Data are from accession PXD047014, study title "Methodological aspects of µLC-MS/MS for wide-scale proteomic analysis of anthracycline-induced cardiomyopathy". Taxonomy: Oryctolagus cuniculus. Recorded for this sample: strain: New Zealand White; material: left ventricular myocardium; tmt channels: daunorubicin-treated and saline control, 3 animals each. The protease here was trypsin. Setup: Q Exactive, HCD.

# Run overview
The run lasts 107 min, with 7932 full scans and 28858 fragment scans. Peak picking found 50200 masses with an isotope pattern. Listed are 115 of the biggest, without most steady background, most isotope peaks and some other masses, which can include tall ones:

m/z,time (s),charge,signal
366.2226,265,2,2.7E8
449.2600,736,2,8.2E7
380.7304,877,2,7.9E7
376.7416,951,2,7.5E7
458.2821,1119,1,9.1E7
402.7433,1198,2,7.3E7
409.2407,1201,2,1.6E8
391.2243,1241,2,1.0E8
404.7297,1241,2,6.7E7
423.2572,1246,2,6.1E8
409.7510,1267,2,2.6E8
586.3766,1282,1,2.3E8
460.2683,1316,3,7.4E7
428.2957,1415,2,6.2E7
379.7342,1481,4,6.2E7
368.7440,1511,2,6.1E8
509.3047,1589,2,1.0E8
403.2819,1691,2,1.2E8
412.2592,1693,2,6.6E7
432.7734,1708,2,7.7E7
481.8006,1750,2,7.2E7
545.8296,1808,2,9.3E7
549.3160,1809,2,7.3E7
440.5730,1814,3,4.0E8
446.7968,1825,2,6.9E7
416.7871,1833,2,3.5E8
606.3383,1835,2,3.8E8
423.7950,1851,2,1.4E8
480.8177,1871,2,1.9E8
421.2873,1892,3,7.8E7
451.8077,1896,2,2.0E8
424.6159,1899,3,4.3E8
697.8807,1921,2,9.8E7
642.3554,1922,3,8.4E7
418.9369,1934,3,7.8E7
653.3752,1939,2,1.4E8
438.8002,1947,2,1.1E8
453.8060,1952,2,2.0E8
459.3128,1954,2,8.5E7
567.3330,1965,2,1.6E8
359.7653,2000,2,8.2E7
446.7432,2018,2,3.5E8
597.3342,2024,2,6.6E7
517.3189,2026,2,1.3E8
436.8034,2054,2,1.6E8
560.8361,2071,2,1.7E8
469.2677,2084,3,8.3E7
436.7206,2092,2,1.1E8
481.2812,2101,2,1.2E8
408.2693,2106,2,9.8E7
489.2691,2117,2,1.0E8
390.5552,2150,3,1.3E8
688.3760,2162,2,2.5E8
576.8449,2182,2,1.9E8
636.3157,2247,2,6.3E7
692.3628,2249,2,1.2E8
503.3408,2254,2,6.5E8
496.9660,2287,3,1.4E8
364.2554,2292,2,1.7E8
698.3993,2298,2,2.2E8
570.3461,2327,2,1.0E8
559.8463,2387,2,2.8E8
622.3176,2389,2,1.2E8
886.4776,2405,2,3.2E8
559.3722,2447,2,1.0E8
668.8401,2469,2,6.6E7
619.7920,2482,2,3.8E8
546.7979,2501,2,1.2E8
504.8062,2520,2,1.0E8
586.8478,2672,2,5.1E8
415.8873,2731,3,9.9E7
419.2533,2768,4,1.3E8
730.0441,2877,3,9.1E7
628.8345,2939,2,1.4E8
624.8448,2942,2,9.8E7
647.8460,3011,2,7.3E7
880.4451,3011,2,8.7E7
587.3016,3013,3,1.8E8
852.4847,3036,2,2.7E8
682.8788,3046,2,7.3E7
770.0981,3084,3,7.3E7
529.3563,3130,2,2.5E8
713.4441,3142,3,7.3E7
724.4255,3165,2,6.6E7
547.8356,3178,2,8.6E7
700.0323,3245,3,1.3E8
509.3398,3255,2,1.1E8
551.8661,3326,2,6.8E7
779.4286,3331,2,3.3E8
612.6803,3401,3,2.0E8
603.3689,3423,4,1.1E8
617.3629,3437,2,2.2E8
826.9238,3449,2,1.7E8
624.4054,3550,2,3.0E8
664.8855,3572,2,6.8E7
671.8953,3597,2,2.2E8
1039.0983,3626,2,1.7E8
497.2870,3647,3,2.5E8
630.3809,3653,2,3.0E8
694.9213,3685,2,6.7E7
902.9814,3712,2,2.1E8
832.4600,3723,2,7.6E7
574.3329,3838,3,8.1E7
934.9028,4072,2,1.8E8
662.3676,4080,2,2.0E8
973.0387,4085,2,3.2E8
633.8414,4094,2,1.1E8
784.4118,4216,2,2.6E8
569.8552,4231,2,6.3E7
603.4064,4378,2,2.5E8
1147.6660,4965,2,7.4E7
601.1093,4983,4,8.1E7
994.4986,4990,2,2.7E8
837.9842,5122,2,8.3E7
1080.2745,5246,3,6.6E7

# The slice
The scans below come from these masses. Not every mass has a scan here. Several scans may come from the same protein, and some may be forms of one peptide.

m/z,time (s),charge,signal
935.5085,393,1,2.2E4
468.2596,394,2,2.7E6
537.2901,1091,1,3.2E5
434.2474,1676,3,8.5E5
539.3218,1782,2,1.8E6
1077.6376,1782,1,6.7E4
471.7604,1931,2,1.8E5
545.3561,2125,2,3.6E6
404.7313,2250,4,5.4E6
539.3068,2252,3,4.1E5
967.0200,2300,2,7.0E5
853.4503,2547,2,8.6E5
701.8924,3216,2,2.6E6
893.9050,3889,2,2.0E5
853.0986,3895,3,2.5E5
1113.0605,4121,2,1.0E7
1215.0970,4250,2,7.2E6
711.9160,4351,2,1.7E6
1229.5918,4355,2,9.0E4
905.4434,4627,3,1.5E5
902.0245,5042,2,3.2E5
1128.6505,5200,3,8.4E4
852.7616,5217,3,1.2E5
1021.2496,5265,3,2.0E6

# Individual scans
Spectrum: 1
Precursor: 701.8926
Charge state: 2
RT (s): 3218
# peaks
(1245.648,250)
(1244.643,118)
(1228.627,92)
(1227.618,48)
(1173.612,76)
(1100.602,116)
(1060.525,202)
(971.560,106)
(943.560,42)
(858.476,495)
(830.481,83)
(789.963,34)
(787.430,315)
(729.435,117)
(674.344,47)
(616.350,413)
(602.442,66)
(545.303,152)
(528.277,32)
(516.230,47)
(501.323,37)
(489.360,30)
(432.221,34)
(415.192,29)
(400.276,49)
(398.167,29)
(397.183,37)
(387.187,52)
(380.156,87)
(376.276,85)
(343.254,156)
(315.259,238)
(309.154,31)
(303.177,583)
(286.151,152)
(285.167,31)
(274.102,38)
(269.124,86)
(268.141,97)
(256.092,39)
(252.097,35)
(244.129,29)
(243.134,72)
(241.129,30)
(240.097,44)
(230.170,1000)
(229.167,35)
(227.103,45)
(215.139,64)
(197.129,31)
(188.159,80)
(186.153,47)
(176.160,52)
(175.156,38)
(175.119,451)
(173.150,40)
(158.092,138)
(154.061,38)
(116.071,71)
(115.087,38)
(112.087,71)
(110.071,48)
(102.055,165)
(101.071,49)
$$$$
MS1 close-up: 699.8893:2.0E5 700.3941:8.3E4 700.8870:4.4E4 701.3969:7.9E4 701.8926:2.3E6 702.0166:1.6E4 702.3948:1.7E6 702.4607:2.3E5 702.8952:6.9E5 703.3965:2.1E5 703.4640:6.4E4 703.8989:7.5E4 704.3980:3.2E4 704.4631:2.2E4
Peak identities: 101.071 imm(Q) | 102.055 imm(E) | 112.087 imm(R-NH3) | 158.092 y1-NH3 | 175.119 y1 | 215.139 internal LE-CO | 230.170 intact tag | 243.134 internal LE | 256.092 internal GTD-H2O | 274.102 internal GTD | 285.167 y2-H2O | 286.151 y2-NH3 | 303.177 y2 | 315.259 a1 | 343.254 b1 | 387.187 internal GTDL | 400.276 b2 | 415.192 y3-NH3 | 432.221 y3 | 501.323 b3 | 528.277 y4-NH3 | 545.303 y4 | 616.350 b4 | 674.344 y5 | 729.435 b5 | 787.430 y6 | 830.481 a6 | 858.476 b6 | 943.560 a7 | 971.560 b7 | 1060.525 y9 | 1100.602 b8
Sequences that fit:
1. [TMT6plex]-IGTDLEIEQR (high)
Source protein: Desmoglein 2 (DSG2, G1SSW0)

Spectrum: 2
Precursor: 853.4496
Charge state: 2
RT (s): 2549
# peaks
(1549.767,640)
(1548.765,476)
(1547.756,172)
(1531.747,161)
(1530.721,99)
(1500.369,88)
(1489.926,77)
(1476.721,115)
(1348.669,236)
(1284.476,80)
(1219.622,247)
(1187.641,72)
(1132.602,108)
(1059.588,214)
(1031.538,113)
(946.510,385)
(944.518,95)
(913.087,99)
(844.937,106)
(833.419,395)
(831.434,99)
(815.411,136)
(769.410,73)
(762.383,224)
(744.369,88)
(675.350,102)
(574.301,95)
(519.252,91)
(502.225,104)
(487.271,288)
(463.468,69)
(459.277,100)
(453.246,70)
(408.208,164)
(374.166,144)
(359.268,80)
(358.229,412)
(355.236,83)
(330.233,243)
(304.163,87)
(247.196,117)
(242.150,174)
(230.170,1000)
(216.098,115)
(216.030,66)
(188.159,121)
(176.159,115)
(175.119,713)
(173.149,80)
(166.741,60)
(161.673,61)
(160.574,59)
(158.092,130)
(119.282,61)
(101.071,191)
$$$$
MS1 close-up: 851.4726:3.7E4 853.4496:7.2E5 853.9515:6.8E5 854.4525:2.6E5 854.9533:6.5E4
Peak identities: 101.071 imm(Q) | 158.092 y1-NH3 | 175.119 y1 | 216.098 internal QS | 230.170 intact tag | 242.150 internal LQ | 304.163 y2 | 330.233 a1 | 355.236 internal LLQ | 358.229 b1 | 374.166 y3-NH3 | 459.277 a2 | 487.271 b2 | 502.225 y4-NH3 | 519.252 y4 | 574.301 b3 | 675.350 b4 | 744.369 b5-H2O | 762.383 b5 | 815.411 b6-H2O | 833.419 b6 | 844.937 precursor-NH3 2+ | 944.518 y8 | 946.510 b7 | 1031.538 y9 | 1059.588 b8 | 1132.602 y10 | 1187.641 b9 | 1219.622 y11 | 1348.669 y12
Sequences that fit:
1. [TMT6plex]-QESTSALLQQSER (high)
Source protein: Desmoglein 2 (DSG2, G1SSW0)

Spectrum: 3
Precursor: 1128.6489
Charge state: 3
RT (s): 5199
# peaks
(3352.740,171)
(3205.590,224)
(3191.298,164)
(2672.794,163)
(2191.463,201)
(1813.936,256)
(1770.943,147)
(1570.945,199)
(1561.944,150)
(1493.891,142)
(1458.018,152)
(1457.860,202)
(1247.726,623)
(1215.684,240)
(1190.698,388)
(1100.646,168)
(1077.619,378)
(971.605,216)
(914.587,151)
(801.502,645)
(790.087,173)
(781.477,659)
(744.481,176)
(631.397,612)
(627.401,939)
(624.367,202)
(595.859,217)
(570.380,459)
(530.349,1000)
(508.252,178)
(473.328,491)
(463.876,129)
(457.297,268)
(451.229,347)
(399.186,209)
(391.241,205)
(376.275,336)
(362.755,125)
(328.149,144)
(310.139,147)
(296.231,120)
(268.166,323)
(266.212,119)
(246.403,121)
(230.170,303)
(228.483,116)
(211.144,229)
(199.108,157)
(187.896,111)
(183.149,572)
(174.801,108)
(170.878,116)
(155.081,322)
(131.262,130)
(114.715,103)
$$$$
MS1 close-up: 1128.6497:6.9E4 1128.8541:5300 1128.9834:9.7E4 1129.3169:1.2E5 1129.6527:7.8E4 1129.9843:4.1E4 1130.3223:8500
Peak identities: 155.081 internal GP | 183.149 internal PL-CO | 199.108 internal PT | 211.144 internal PL | 230.170 intact tag | 268.166 internal LGP | 310.139 internal PTE-H2O | 328.149 internal PTE | 376.275 y1 | 399.186 internal PTEA | 451.229 internal PGPAQ | 457.297 b3 | 473.328 y2 | 530.349 y3 | 570.380 b4 | 627.401 b5 | 631.397 y4 | 744.481 y5 | 781.477 b7 | 801.502 y6 | 914.587 y7 | 971.605 y8 | 1077.619 b10 | 1100.646 y9 | 1190.698 b11 | 1215.684 y10 | 1247.726 b12 | 1457.860 b14 | 1570.945 b15
Sequences that fit:
1. [TMT6plex]-VGALGPGPAQLGPLLPTEASLDEGLGLTGPK[TMT6plex] (high)
Source protein: PPARGC1 and ESRR induced regulator, muscle 1 (PERM1, G1TUY2)

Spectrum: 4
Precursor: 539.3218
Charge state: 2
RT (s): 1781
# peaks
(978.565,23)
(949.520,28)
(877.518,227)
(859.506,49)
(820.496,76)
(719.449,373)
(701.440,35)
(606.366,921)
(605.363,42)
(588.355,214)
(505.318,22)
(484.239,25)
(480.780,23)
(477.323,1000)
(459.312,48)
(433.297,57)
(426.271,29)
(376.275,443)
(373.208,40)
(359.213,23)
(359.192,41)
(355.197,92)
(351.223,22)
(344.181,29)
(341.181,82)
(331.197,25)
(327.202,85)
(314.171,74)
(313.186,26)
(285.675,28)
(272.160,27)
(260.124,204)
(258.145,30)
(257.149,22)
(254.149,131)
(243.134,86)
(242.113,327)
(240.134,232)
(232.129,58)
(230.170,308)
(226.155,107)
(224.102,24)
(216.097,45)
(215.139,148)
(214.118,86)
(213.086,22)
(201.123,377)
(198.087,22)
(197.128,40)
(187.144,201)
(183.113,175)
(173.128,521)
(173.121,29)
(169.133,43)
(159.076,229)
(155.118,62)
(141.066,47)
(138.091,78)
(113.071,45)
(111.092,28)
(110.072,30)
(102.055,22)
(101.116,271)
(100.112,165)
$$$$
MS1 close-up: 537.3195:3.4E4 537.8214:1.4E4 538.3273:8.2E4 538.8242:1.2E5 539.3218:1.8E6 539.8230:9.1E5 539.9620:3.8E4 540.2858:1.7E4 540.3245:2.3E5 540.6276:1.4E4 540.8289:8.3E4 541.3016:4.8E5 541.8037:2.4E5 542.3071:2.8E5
Peak identities: 102.055 imm(E) | 141.066 internal TG-H2O | 159.076 internal TG | 173.128 a2 | 183.113 b2-H2O | 187.144 internal TL-CO | 197.128 internal TL-H2O | 201.123 b2 | 215.139 internal TL | 230.170 intact tag | 240.134 b3-H2O | 242.113 internal TGT-H2O | 243.134 internal LE | 254.149 internal GTL-H2O | 258.145 b3 | 260.124 internal TGT | 272.160 internal GTL | 331.197 a4 | 341.181 b4-H2O | 344.181 internal TLE | 351.223 y4-H2O 2+ | 359.192 b4 | 373.208 internal TGTL | 376.275 y1 | 459.312 y2-H2O | 477.323 y2 | 480.780 y7-H2O 2+ | 588.355 y3-H2O | 606.366 y3 | 701.440 y4-H2O | 719.449 y4 | 820.496 y5 | 859.506 y6-H2O | 877.518 y6 | 978.565 y7
Sequences that fit:
1. VTGTLETK[TMT6plex] (high)
Source protein: Non-selective voltage-gated ion channel VDAC2 (VDAC2, P68003)

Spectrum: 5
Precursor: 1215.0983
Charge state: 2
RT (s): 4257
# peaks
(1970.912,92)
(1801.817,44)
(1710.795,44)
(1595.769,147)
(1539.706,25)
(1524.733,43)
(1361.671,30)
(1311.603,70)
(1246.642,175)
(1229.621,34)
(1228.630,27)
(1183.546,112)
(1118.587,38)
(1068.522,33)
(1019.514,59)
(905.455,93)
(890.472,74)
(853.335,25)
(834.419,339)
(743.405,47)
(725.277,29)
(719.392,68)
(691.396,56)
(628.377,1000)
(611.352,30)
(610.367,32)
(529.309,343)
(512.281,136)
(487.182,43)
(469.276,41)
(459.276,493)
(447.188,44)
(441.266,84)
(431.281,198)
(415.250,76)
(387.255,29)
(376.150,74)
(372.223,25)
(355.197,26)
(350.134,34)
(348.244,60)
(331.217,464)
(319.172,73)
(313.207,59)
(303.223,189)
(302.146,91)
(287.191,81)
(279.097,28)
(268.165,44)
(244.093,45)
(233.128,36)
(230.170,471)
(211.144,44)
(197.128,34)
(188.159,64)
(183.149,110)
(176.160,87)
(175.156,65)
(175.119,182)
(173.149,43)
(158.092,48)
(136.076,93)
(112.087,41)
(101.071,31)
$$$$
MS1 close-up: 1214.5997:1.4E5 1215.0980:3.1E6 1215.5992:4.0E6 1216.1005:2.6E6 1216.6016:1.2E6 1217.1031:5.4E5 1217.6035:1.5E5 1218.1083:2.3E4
Peak identities: 101.071 imm(Q) | 112.087 imm(R-NH3) | 136.076 imm(Y) | 158.092 y1-NH3 | 175.119 y1 | 183.149 internal PI-CO | 197.128 internal VP | 211.144 internal PI | 230.170 intact tag | 244.093 internal DQ | 268.165 internal PIG | 279.097 internal YD | 302.146 y3-NH3 | 303.223 a1 | 319.172 y3 | 331.217 b1 | 350.134 internal YDA | 355.197 internal PIGS | 376.150 internal PYD | 431.281 a2 | 441.266 b2-H2O | 447.188 internal PYDA | 459.276 b2 | 512.281 y5-NH3 | 529.309 y5 | 610.367 y6-H2O | 611.352 y6-NH3 | 628.377 y6 | 691.396 a4 | 719.392 b4 | 725.277 internal PYDAYD | 743.405 y7 | 834.419 b5 | 890.472 y8 | 905.455 b6 | 1019.514 y9 | 1068.522 b7 | 1118.587 y10 | 1183.546 b8 | 1228.630 y11-H2O | 1229.621 y11-NH3 | 1246.642 y11 | 1311.603 b9 | 1361.671 y12 | 1524.733 y13 | 1539.706 b11 | 1595.769 y14 | 1710.795 y15 | 1801.817 b13 | 1970.912 y17
Sequences that fit:
1. [TMT6plex]-TQPYDAYDQVEFDVPIGSR (high)
Source protein: NADH dehydrogenase [ubiquinone] iron-sulfur protein 2, mitochondrial (NDUFS2, G1T5J9)

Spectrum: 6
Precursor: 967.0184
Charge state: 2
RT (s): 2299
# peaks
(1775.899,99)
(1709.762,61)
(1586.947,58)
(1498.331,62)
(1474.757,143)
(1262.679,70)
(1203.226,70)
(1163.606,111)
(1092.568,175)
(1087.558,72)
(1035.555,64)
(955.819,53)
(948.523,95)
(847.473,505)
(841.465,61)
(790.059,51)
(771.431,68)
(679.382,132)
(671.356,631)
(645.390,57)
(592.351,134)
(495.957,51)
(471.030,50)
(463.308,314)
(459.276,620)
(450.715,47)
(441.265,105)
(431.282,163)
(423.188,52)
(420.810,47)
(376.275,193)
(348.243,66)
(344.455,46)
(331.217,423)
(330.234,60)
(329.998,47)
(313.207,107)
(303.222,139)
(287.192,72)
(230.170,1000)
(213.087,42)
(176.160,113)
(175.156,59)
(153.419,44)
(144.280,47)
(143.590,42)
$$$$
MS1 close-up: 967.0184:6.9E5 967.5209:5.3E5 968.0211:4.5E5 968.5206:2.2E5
Peak identities: 213.087 internal PD | 230.170 intact tag | 303.222 a1 | 331.217 b1 | 376.275 y1 | 431.282 a2 | 441.265 b2-H2O | 459.276 b2 | 463.308 y2 | 592.351 y3 | 671.356 b4 | 679.382 y4 | 841.465 b6 | 847.473 y6 | 948.523 y7 | 1035.555 y8 | 1092.568 y9 | 1163.606 y10 | 1262.679 y11 | 1474.757 y13
Sequences that fit:
1. [TMT6plex]-TQPDVAGSTPASESK[TMT6plex] (high)
Source protein: PPARGC1 and ESRR induced regulator, muscle 1 (PERM1, G1TUY2)

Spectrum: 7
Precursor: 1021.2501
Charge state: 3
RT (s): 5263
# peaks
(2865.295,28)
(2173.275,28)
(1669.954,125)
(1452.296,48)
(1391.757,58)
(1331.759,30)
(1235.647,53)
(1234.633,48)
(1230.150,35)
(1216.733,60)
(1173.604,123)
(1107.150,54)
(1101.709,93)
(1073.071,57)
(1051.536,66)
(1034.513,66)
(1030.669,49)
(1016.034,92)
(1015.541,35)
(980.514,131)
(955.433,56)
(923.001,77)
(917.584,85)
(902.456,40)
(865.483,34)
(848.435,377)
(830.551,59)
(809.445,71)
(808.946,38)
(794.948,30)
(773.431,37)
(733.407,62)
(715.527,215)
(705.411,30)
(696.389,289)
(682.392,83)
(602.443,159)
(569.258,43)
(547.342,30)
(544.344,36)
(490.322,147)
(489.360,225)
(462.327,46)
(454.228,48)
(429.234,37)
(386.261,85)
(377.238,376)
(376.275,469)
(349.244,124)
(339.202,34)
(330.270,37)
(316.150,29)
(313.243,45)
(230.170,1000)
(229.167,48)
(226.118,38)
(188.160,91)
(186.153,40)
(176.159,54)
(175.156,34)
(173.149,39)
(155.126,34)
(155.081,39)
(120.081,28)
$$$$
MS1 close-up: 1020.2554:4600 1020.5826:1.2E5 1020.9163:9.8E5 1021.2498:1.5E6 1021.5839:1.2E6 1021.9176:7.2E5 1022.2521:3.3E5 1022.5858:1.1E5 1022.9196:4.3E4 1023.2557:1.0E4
Peak identities: 120.081 imm(F) | 155.081 internal PG | 226.118 internal PGA | 230.170 intact tag | 316.150 internal LSD | 339.202 internal PGAL | 349.244 a1 | 376.275 y1 | 377.238 b1 | 429.234 internal LSDI | 454.228 internal PGALD | 462.327 a2 | 489.360 y2 | 490.322 b2 | 544.344 internal WK[TMT6plex] | 547.342 b3 | 569.258 internal PGALDD | 602.443 y3 | 696.389 b8 2+ | 705.411 a5 | 715.527 y4 | 733.407 b5 | 773.431 b10 2+ | 808.946 b11 2+ | 809.445 b11 2+ M+1 | 830.551 y5 | 848.435 b6 | 865.483 b12 2+ | 917.584 y6 | 923.001 b13 2+ | 980.514 b14 2+ | 1016.034 b15 2+ | 1030.669 y7 | 1034.513 b7 | 1101.709 y8 | 1107.150 y16 2+ | 1173.604 b18 2+ | 1216.733 y9 | 1230.150 b19 2+ | 1331.759 y10 | 1669.954 y14
Sequences that fit:
1. [TMT6plex]-FLGGEDWK[TMT6plex]PGALDDALSDILIK[TMT6plex] at M+1 (high)
Source protein: Chloride channel CLIC-like protein 1 (CLCC1, G1SIT0)

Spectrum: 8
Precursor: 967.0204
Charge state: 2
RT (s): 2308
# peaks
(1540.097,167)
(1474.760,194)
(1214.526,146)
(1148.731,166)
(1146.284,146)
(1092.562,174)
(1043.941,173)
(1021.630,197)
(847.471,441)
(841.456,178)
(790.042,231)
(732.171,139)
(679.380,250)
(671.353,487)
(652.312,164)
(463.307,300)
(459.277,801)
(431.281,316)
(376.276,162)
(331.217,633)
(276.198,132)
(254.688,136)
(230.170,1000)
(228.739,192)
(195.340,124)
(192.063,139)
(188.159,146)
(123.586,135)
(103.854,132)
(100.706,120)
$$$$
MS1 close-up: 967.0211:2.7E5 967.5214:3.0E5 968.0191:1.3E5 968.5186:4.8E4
The same precursor as scan 6 and at about the same time. Recurring here: scan 6's b4, b6, y1, y2, y4, y6, y9 and y13.
Peak identities: 230.170 intact tag | 331.217 b1 | 376.276 y1 | 431.281 a2 | 459.277 b2 | 463.307 y2 | 671.353 b4 | 679.380 y4 | 841.456 b6 | 847.471 y6 | 1092.562 y9 | 1474.760 y13
Sequences that fit:
1. [TMT6plex]-TQPDVAGSTPASESK[TMT6plex] (high)
Source protein: PPARGC1 and ESRR induced regulator, muscle 1 (PERM1, G1TUY2)

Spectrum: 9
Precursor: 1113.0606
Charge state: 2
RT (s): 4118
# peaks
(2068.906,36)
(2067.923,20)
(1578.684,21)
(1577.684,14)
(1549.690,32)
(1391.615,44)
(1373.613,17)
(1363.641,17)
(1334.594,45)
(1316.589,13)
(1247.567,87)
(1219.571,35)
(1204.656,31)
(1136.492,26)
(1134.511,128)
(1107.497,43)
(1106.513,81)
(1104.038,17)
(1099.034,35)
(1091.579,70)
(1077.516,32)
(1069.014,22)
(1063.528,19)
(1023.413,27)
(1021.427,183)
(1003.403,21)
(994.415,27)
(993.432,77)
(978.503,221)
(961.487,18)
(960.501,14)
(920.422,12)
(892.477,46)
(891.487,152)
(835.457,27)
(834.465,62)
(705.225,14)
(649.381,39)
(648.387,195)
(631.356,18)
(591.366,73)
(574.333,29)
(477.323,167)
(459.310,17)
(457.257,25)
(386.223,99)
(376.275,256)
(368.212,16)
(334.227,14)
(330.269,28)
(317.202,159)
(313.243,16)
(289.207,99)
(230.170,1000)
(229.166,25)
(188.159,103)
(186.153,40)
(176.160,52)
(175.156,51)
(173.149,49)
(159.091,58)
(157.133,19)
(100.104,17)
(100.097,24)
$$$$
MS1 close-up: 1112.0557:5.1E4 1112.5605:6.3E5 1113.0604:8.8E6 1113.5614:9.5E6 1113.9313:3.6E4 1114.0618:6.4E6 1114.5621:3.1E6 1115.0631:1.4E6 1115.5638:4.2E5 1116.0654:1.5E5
Peak identities: 230.170 intact tag | 376.275 y1 | 574.333 y4-NH3 | 591.366 b3 | 834.465 b5 | 891.487 b6 | 1104.038 precursor-NH3 2+ | 1316.589 y10-NH3 | 1373.613 y11-NH3
Sequences that fit:
1. [TMT6plex]-VVYENGVFM[Oxidation]C[Methylthio]AEGTGK[TMT6plex] at M+1 (very low)
Source protein: Dihydropyrimidinase-related protein 5 (DPYSL5, A0A5F9DL31), if the peptide is right

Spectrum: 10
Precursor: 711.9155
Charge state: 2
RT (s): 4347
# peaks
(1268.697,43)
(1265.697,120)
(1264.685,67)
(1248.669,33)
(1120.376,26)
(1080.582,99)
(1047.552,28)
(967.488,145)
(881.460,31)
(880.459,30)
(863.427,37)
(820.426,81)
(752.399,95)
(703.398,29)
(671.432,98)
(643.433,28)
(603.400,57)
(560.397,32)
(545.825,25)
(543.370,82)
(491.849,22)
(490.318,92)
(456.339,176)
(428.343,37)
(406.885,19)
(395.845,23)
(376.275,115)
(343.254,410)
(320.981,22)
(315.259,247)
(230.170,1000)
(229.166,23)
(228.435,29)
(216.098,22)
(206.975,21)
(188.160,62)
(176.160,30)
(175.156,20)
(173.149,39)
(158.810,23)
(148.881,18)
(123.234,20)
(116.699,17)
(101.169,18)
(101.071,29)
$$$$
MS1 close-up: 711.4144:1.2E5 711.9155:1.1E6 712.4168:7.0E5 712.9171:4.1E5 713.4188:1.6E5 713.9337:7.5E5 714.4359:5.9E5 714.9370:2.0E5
Peak identities: 101.071 imm(Q) | 216.098 internal SQ | 230.170 intact tag | 315.259 a1 | 343.254 b1 | 376.275 y1 | 428.343 a2 | 456.339 b2 | 490.318 y2 | 543.370 b3 | 603.400 y3 | 643.433 a4 | 671.432 b4 | 703.398 precursor-NH3 2+ | 752.399 y4 | 820.426 b5 | 863.427 y5-NH3 | 880.459 y5 | 881.460 y5 M+1 | 967.488 y6 | 1047.552 b7 | 1080.582 y7
Sequences that fit:
1. [TMT6plex]-IISQC[Methylthio]LNK[TMT6plex] (high)
Source protein: NADH dehydrogenase [ubiquinone] iron-sulfur protein 2, mitochondrial (NDUFS2, G1T5J9)

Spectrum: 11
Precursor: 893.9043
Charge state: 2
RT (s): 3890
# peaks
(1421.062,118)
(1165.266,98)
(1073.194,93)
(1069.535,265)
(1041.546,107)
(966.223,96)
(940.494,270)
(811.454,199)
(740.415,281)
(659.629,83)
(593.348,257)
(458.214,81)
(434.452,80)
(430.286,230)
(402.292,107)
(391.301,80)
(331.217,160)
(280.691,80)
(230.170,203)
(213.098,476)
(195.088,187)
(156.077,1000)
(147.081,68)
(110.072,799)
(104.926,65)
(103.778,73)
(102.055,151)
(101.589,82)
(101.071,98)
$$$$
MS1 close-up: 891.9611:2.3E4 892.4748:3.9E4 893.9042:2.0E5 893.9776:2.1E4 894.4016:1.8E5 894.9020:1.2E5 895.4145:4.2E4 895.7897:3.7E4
Peak identities: 101.071 imm(Q) | 102.055 imm(E) | 110.072 imm(H) | 156.077 y1 | 195.088 y2-H2O | 213.098 y2 | 230.170 intact tag | 331.217 b1 | 402.292 a2 | 430.286 b2 | 593.348 b3 | 740.415 b4 | 811.454 b5 | 940.494 b6 | 1041.546 a7 | 1069.535 b7
Sequences that fit:
1. [TMT6plex]-TVYFAEEVQC[Methylthio]EGH (high)
Source protein: Cysteine and glycine-rich protein 1 (CSRP1, G1SZ00)

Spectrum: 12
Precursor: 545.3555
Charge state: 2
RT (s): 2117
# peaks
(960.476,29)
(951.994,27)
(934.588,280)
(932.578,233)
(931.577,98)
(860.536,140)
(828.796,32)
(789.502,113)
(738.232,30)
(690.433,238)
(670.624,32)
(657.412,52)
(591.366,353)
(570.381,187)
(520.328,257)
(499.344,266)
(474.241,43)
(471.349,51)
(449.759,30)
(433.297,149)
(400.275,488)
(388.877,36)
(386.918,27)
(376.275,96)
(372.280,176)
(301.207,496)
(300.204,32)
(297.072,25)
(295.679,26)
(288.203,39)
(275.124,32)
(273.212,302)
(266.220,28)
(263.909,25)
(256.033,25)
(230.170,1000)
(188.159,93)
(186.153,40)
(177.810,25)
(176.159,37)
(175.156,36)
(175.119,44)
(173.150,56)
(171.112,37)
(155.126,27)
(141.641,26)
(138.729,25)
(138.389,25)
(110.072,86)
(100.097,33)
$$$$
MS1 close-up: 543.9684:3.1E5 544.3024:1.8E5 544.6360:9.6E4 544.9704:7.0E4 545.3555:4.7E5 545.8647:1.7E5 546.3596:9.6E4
Peak identities: 171.112 internal VA | 230.170 intact tag | 273.212 a1 | 301.207 b1 | 372.280 a2 | 376.275 y1 | 400.275 b2 | 433.297 y2 | 471.349 a3 | 499.344 b3 | 520.328 y3 | 570.381 b4 | 591.366 y4 | 657.412 b5 | 690.433 y5 | 789.502 y6
Sequences that fit:
1. [TMT6plex]-AVVASGK[TMT6plex] (high)
Source protein: Nucleolin (NCL, G1TVT0)

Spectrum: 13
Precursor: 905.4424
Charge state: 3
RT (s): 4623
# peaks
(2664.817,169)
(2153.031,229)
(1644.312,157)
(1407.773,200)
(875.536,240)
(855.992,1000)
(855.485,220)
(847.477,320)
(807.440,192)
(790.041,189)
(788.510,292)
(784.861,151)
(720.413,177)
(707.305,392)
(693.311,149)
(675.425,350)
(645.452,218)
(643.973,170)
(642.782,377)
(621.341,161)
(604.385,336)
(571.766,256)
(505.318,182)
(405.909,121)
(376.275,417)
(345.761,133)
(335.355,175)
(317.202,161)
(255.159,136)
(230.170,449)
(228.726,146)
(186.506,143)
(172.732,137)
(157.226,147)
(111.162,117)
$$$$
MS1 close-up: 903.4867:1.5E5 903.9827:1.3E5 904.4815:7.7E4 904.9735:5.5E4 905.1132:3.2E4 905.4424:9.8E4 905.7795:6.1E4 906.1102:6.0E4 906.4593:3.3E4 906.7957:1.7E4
Peak identities: 230.170 intact tag | 376.275 y1 | 505.318 y2 | 604.385 y3 | 621.341 b3 | 675.425 y4 | 720.413 b4 | 788.510 y5 | 807.440 b5 | 875.536 y6
Sequences that fit:
1. [TMT6plex]-LDYVSM[Oxidation]MC[Methylthio]NEQAYSLAVEK[TMT6plex] (low)
2. [TMT6plex]-LDYVSMM[Oxidation]C[Methylthio]NEQAYSLAVEK[TMT6plex] (low)
The fragments leave the site open.
Source protein: NADH dehydrogenase [ubiquinone] iron-sulfur protein 2, mitochondrial (NDUFS2, G1T5J9)

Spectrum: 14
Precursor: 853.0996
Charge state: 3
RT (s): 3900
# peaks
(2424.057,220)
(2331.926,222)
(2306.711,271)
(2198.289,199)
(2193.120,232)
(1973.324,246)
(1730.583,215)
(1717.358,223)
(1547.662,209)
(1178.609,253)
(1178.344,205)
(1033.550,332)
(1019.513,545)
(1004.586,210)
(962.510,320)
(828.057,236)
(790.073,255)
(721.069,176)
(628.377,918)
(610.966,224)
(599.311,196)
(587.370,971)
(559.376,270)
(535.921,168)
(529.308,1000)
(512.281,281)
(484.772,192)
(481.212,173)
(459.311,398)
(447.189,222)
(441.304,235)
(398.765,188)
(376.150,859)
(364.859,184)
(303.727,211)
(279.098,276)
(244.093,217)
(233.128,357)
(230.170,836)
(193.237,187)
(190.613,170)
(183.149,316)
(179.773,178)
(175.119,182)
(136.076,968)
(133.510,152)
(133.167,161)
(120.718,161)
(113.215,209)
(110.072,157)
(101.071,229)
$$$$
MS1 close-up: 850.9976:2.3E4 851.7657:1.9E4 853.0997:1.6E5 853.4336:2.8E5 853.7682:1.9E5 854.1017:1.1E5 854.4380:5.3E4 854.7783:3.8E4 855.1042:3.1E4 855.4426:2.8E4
Compared with scan 5, the neutral mass is about 128.09 Da heavier. The peaks in common include scan 5's y1, y5, y6 and y9. Shifted by that mass: that scan's b1 to 459.311 (b2 here), b2 to 587.370 (b3 here), b5 to 962.510 (b6 here), b6 to 1033.550 (b7 here).
Peak identities: 101.071 imm(Q) | 136.076 imm(Y) | 175.119 y1 | 230.170 intact tag | 244.093 internal DQ | 279.098 internal YD | 376.150 internal PYD | 441.304 b2-H2O | 447.189 internal PYDA | 459.311 b2 | 512.281 y5-NH3 | 529.308 y5 | 559.376 a3 | 587.370 b3 | 628.377 y6 | 962.510 b6 | 1019.513 y9 | 1033.550 b7 | 1178.609 b8-H2O
Sequences that fit:
1. K[TMT6plex]TQPYDAYDQVEFDVPIGSR (fairly high)
Source protein: NADH dehydrogenase [ubiquinone] iron-sulfur protein 2, mitochondrial (NDUFS2, G1T5J9)

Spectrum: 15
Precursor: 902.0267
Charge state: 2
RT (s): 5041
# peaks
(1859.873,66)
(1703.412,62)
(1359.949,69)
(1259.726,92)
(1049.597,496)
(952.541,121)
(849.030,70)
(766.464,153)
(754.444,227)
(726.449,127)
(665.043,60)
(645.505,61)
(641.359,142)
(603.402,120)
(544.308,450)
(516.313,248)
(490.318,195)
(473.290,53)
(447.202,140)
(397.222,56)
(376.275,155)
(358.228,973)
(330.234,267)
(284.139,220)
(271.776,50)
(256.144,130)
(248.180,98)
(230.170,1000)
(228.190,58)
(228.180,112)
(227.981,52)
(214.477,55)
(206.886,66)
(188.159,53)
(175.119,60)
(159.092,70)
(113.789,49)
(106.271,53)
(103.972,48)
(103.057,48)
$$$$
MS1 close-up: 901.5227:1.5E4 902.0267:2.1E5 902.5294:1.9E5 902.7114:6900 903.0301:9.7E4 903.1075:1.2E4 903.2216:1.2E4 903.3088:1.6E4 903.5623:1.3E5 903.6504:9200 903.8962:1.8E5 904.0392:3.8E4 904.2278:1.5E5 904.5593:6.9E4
Peak identities: 159.092 imm(W) | 230.170 intact tag | 256.144 internal WP-CO | 284.139 internal WP | 330.234 a1 | 358.228 b1 | 376.275 y1 | 397.222 internal WPI | 447.202 internal PWY | 473.290 y2-NH3 | 490.318 y2 | 516.313 a2 | 544.308 b2 | 603.402 y3 | 641.359 b3 | 726.449 a4 | 754.444 b4 | 766.464 y4 | 952.541 y5 | 1049.597 y6 | 1259.726 y8
Sequences that fit:
1. [TMT6plex]-QWPIPWYLNK[TMT6plex] (high)
Source protein: Large ribosomal subunit protein uL29m (MRPL47, A0A5F9CRG5)

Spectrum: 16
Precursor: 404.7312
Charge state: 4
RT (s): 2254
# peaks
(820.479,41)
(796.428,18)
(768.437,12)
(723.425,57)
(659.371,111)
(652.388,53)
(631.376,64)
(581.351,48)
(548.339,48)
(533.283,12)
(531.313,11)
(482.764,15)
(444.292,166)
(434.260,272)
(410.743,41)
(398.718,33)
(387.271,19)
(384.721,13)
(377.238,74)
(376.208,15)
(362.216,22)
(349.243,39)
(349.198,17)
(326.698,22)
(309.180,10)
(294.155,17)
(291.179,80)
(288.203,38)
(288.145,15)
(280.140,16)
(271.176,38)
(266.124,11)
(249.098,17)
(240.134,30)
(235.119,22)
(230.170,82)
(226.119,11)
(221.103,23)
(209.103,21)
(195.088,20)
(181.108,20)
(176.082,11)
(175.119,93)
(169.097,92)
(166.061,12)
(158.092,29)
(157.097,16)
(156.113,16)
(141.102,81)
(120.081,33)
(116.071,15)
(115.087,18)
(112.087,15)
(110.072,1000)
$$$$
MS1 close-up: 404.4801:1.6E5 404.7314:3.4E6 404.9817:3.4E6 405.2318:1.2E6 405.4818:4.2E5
Peak identities: 110.072 imm(H) | 112.087 imm(R-NH3) | 120.081 imm(F) | 141.102 internal PA-CO | 157.097 internal GV | 158.092 y1-NH3 | 169.097 internal PA | 175.119 y1 | 181.108 internal AH-CO | 195.088 internal HG | 209.103 internal AH | 226.119 internal PQ | 230.170 intact tag | 235.119 internal HP | 240.134 internal PAA | 266.124 internal QH | 271.176 y2-NH3 | 280.140 internal AAH | 288.203 y2 | 291.179 y5 2+ | 294.155 internal HGV | 326.698 y6 2+ | 349.243 a1 | 362.216 y7 2+ | 377.238 b1 | 387.271 y3 | 398.718 b5 2+ | 410.743 y8 2+ | 434.260 b2 | 444.292 y4 | 482.764 b7 2+ | 531.313 b3 | 533.283 internal PAAHGV | 581.351 y5 | 631.376 a4 | 652.388 y6 | 659.371 b4 | 723.425 y7 | 768.437 a5 | 796.428 b5 | 820.479 y8
Sequences that fit:
1. [TMT6plex]-FGPQHPAAHGVLR (high)
Source protein: NADH dehydrogenase [ubiquinone] iron-sulfur protein 2, mitochondrial (NDUFS2, G1T5J9)

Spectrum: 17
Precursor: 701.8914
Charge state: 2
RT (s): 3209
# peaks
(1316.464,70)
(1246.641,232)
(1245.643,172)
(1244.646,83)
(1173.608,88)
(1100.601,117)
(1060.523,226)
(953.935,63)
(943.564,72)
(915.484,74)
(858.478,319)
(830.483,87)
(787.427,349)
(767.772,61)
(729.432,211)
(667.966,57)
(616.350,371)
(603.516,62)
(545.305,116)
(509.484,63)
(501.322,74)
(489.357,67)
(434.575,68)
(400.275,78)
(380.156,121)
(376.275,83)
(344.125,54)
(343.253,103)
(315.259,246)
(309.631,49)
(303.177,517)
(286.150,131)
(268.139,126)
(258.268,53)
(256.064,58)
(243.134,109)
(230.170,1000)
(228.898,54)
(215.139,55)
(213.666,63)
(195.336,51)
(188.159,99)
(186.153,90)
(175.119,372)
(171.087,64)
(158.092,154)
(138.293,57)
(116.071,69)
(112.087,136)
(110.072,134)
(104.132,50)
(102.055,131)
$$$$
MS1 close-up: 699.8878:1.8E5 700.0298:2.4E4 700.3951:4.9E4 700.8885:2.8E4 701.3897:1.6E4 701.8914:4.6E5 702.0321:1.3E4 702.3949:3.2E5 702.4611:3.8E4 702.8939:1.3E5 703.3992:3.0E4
The same precursor as scan 1 and at about the same time. Recurring here: scan 1's b5, b6, b8, y1, y2, y4, y6 and y9.
Peak identities: 102.055 imm(E) | 112.087 imm(R-NH3) | 158.092 y1-NH3 | 175.119 y1 | 215.139 internal LE-CO | 230.170 intact tag | 243.134 internal LE | 286.150 y2-NH3 | 303.177 y2 | 315.259 a1 | 343.253 b1 | 400.275 b2 | 501.322 b3 | 545.305 y4 | 616.350 b4 | 729.432 b5 | 787.427 y6 | 830.483 a6 | 858.478 b6 | 1060.523 y9 | 1100.601 b8
Sequences that fit:
1. [TMT6plex]-IGTDLEIEQR (high)
Source protein: Desmoglein 2 (DSG2, G1SSW0)

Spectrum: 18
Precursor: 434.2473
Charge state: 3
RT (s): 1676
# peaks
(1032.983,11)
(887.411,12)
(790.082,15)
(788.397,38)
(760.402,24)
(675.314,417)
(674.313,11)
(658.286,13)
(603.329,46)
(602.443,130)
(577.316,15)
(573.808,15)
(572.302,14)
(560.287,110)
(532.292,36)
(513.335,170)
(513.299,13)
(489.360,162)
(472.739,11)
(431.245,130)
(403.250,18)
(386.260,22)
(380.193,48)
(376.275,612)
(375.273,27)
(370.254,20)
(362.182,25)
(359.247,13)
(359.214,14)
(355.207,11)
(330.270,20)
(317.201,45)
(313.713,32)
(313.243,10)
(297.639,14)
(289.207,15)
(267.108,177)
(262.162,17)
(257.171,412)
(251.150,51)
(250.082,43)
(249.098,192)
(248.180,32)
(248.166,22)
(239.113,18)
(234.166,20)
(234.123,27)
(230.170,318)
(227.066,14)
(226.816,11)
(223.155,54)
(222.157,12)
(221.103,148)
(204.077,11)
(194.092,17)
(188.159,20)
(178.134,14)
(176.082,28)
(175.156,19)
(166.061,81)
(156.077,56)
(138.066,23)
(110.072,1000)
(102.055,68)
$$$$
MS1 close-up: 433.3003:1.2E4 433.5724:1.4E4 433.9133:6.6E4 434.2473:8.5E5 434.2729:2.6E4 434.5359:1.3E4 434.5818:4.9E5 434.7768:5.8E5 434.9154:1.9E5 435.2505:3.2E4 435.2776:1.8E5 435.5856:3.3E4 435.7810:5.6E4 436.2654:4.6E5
Peak identities: 102.055 imm(E) | 110.072 imm(H) | 223.155 internal LH-CO | 230.170 intact tag | 251.150 internal LH | 257.171 y2 2+ | 289.207 a1 | 313.713 y3 2+ | 317.201 b1 | 359.247 y1-NH3 | 376.275 y1 | 403.250 a2 | 431.245 b2 | 513.335 y2 | 532.292 a3 | 560.287 b3 | 658.286 b4-NH3 | 675.314 b4 | 760.402 a5 | 788.397 b5
Sequences that fit:
1. [TMT6plex]-SNEDLHK[TMT6plex] (medium)
Source protein: Large ribosomal subunit protein uL29m (MRPL47, A0A5F9CRG5), if the peptide is right

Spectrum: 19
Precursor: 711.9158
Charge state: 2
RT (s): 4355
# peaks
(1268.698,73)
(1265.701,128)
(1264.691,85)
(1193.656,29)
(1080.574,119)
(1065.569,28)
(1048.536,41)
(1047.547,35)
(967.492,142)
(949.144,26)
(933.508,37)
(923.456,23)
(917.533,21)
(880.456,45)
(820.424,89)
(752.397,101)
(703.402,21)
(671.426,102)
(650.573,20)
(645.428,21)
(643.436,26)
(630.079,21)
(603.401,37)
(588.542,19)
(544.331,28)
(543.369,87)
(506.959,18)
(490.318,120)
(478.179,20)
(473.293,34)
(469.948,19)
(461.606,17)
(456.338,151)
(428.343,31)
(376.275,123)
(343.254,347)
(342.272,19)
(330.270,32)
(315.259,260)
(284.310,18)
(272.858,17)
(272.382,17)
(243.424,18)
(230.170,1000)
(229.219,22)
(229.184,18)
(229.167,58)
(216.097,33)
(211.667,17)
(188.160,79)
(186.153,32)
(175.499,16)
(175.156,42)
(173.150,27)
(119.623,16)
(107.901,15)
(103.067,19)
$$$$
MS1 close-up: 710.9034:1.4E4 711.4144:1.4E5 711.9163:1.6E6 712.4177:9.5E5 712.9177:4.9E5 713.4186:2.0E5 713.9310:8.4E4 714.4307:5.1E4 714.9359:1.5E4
Same precursor as scan 10 and at about the same time. Shared peaks include scan 10's b7, y1, y2, y3, y4, y5, y6 and y7.
Peak identities: 216.097 internal SQ | 230.170 intact tag | 315.259 a1 | 343.254 b1 | 376.275 y1 | 428.343 a2 | 456.338 b2 | 473.293 y2-NH3 | 478.179 internal ISQC[Methylthio] | 490.318 y2 | 543.369 b3 | 603.401 y3 | 643.436 a4 | 671.426 b4 | 703.402 precursor-NH3 2+ | 752.397 y4 | 820.424 b5 | 880.456 y5 | 933.508 b6 | 967.492 y6 | 1047.547 b7 | 1080.574 y7
Sequences that fit:
1. [TMT6plex]-IISQC[Methylthio]LNK[TMT6plex] (high)
Source protein: NADH dehydrogenase [ubiquinone] iron-sulfur protein 2, mitochondrial (NDUFS2, G1T5J9)

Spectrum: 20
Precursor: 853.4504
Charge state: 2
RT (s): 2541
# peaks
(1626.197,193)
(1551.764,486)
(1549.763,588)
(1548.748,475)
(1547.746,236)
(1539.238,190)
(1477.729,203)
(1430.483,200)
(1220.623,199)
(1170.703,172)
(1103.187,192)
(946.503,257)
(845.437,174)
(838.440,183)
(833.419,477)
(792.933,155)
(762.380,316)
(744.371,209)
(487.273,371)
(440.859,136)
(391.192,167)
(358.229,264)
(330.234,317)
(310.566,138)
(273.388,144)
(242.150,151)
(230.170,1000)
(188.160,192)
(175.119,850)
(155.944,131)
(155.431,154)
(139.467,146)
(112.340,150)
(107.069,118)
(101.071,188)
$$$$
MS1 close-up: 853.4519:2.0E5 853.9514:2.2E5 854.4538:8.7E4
Same precursor as scan 2 and at about the same time. Shared peaks include scan 2's b1, b2, b5, b6, b7 and y1.
Peak identities: 101.071 imm(Q) | 175.119 y1 | 230.170 intact tag | 330.234 a1 | 358.229 b1 | 391.192 y3 | 487.273 b2 | 744.371 b5-H2O | 762.380 b5 | 833.419 b6 | 946.503 b7
Sequences that fit:
1. [TMT6plex]-QESTSALLQQSER (high)
Source protein: Desmoglein 2 (DSG2, G1SSW0)

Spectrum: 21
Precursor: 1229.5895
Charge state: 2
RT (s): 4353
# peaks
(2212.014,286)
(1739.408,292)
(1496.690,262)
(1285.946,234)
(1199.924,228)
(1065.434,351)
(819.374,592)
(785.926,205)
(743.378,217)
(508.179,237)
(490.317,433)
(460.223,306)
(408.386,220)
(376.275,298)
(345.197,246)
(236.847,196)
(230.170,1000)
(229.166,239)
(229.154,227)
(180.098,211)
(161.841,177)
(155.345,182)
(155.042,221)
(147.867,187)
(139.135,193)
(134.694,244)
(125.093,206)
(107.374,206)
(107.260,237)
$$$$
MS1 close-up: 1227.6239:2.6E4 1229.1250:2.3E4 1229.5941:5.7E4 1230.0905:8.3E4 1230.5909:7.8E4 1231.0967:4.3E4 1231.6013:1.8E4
Peak identities: 230.170 intact tag | 345.197 b1 | 376.275 y1 | 460.223 b2 | 490.317 y2 | 819.374 b5 | 1065.434 b7
Sequences that fit:
1. [TMT6plex]-DDLMDMDASQQNLFDNK[TMT6plex] (fairly high)
Source protein: Huntingtin-interacting protein 1 (HIP1, A0A5F9C7A3)

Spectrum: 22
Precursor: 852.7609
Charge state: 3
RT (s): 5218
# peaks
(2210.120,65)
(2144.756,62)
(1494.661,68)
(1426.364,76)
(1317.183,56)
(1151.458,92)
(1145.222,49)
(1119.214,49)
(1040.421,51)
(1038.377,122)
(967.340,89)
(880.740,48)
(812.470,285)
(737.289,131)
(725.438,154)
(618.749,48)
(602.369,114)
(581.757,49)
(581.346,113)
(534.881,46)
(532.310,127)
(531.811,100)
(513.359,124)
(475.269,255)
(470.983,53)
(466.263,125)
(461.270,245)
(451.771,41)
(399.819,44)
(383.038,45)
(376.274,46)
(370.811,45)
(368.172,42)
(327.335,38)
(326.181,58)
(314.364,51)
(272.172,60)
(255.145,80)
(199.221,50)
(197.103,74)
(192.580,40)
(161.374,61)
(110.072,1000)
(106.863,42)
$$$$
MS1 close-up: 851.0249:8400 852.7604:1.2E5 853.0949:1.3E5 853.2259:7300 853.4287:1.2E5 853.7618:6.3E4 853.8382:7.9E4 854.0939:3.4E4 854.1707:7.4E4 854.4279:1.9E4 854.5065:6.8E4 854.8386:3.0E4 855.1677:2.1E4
Peak identities: 110.072 imm(H) | 255.145 y2-NH3 | 272.172 y2 | 466.263 b7-H2O 2+ | 475.269 b7 2+ | 513.359 b3 | 531.811 b8 2+ | 532.310 b8 2+ M+1 | 581.346 b9 2+ | 725.438 b5 | 737.289 y6 | 812.470 b6 | 967.340 y8 | 1038.377 y9 | 1151.458 y10 | 1494.661 y13
Sequences that fit:
1. [TMT6plex]-LGIPDSHIVLMLADDMAC[Methylthio]NPR (high)
Source protein: GPI-anchor transamidase (G1SPG6)

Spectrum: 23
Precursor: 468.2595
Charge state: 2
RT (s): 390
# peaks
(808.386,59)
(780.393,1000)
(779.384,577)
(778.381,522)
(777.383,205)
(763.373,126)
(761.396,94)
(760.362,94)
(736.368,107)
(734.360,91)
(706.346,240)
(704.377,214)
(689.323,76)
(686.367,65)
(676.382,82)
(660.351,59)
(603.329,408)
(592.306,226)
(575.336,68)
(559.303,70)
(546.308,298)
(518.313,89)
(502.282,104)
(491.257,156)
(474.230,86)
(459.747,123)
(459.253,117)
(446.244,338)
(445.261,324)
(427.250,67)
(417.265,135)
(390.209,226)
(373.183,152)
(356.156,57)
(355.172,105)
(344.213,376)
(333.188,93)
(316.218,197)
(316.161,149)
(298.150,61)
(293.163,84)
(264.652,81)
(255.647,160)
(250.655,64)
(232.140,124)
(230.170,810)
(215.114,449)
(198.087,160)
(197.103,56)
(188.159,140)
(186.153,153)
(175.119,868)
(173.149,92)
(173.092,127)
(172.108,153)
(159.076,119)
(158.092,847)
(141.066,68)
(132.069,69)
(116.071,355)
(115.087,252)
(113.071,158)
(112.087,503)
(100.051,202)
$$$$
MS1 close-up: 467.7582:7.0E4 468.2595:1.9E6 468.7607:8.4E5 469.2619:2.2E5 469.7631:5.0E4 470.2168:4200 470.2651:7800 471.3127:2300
Peak identities: 112.087 imm(R-NH3) | 141.066 internal TG-H2O | 158.092 y1-NH3 | 159.076 internal TG | 175.119 y1 | 215.114 y2-NH3 | 230.170 intact tag | 232.140 y2 | 316.161 y3-NH3 | 316.218 a1 | 333.188 y3 | 344.213 b1 | 373.183 y4-NH3 | 390.209 y4 | 417.265 a2 | 427.250 b2-H2O | 445.261 b2 | 459.253 precursor-H2O 2+ | 459.747 precursor-NH3 2+ | 474.230 y5-NH3 | 491.257 y5 | 518.313 a3 | 546.308 b3 | 575.336 a4 | 592.306 y6 | 603.329 b4 | 676.382 a5 | 686.367 b5-H2O | 704.377 b5 | 761.396 b6
Sequences that fit:
1. [TMT6plex]-NTTGTGR (high)
Source protein: Large ribosomal subunit protein eL37 (RPL37, U3KPD5)

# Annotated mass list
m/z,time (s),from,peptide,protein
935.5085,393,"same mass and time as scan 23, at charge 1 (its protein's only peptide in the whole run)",[TMT6plex]-NTTGTGR,RPL37 (rests on one peptide)
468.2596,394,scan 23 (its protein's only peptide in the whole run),[TMT6plex]-NTTGTGR,RPL37 (rests on one peptide)
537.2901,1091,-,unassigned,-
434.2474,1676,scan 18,[TMT6plex]-SNEDLHK[TMT6plex] (uncertain),"MRPL47, if the peptide is right"
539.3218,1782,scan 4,VTGTLETK[TMT6plex],VDAC2
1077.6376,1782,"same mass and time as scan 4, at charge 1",VTGTLETK[TMT6plex],VDAC2
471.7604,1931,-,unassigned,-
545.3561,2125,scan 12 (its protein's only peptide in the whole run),[TMT6plex]-AVVASGK[TMT6plex],NCL (rests on one peptide)
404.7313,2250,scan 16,[TMT6plex]-FGPQHPAAHGVLR,NDUFS2
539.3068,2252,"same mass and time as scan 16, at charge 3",[TMT6plex]-FGPQHPAAHGVLR,NDUFS2
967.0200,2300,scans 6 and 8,[TMT6plex]-TQPDVAGSTPASESK[TMT6plex],PERM1
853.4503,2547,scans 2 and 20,[TMT6plex]-QESTSALLQQSER,DSG2
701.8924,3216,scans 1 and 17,[TMT6plex]-IGTDLEIEQR,DSG2
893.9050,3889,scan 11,[TMT6plex]-TVYFAEEVQC[Methylthio]EGH,CSRP1
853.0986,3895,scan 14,K[TMT6plex]TQPYDAYDQVEFDVPIGSR,NDUFS2
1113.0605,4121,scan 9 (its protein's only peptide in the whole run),[TMT6plex]-VVYENGVFM[Oxidation]C[Methylthio]AEGTGK[TMT6plex] at M+1 (only a guess),"DPYSL5, if the peptide is right (rests on one peptide)"
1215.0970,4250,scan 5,[TMT6plex]-TQPYDAYDQVEFDVPIGSR,NDUFS2
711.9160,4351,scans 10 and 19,[TMT6plex]-IISQC[Methylthio]LNK[TMT6plex],NDUFS2
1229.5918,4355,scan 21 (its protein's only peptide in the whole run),[TMT6plex]-DDLMDMDASQQNLFDNK[TMT6plex],HIP1 (rests on one peptide)
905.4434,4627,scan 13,[TMT6plex]-LDYVSM[Oxidation]MC[Methylthio]NEQAYSLAVEK[TMT6plex] (site uncertain),NDUFS2
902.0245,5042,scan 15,[TMT6plex]-QWPIPWYLNK[TMT6plex],MRPL47
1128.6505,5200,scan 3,[TMT6plex]-VGALGPGPAQLGPLLPTEASLDEGLGLTGPK[TMT6plex],PERM1
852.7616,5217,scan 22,[TMT6plex]-LGIPDSHIVLMLADDMAC[Methylthio]NPR,GPI-anchor transamidase (G1SPG6)
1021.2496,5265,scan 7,[TMT6plex]-FLGGEDWK[TMT6plex]PGALDDALSDILIK[TMT6plex] at M+1,CLCC1

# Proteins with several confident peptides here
- Scans 1, 2, 17 and 20: 2 peptides of Desmoglein 2 (DSG2, G1SSW0). These scans cover residues 548-560 and 845-854 of its 1119 residues.
- Scans 3, 6 and 8: 2 peptides of PPARGC1 and ESRR induced regulator, muscle 1 (PERM1, G1TUY2). These scans cover residues 196-226 and 396-410 of its 826 residues.
- Scans 5, 10, 13, 14, 16 and 19: 5 peptides of NADH dehydrogenase [ubiquinone] iron-sulfur protein 2, mitochondrial (NDUFS2, G1T5J9). These scans cover residues 84-96, 139-157, 304-323 and 343-350 of its 463 residues.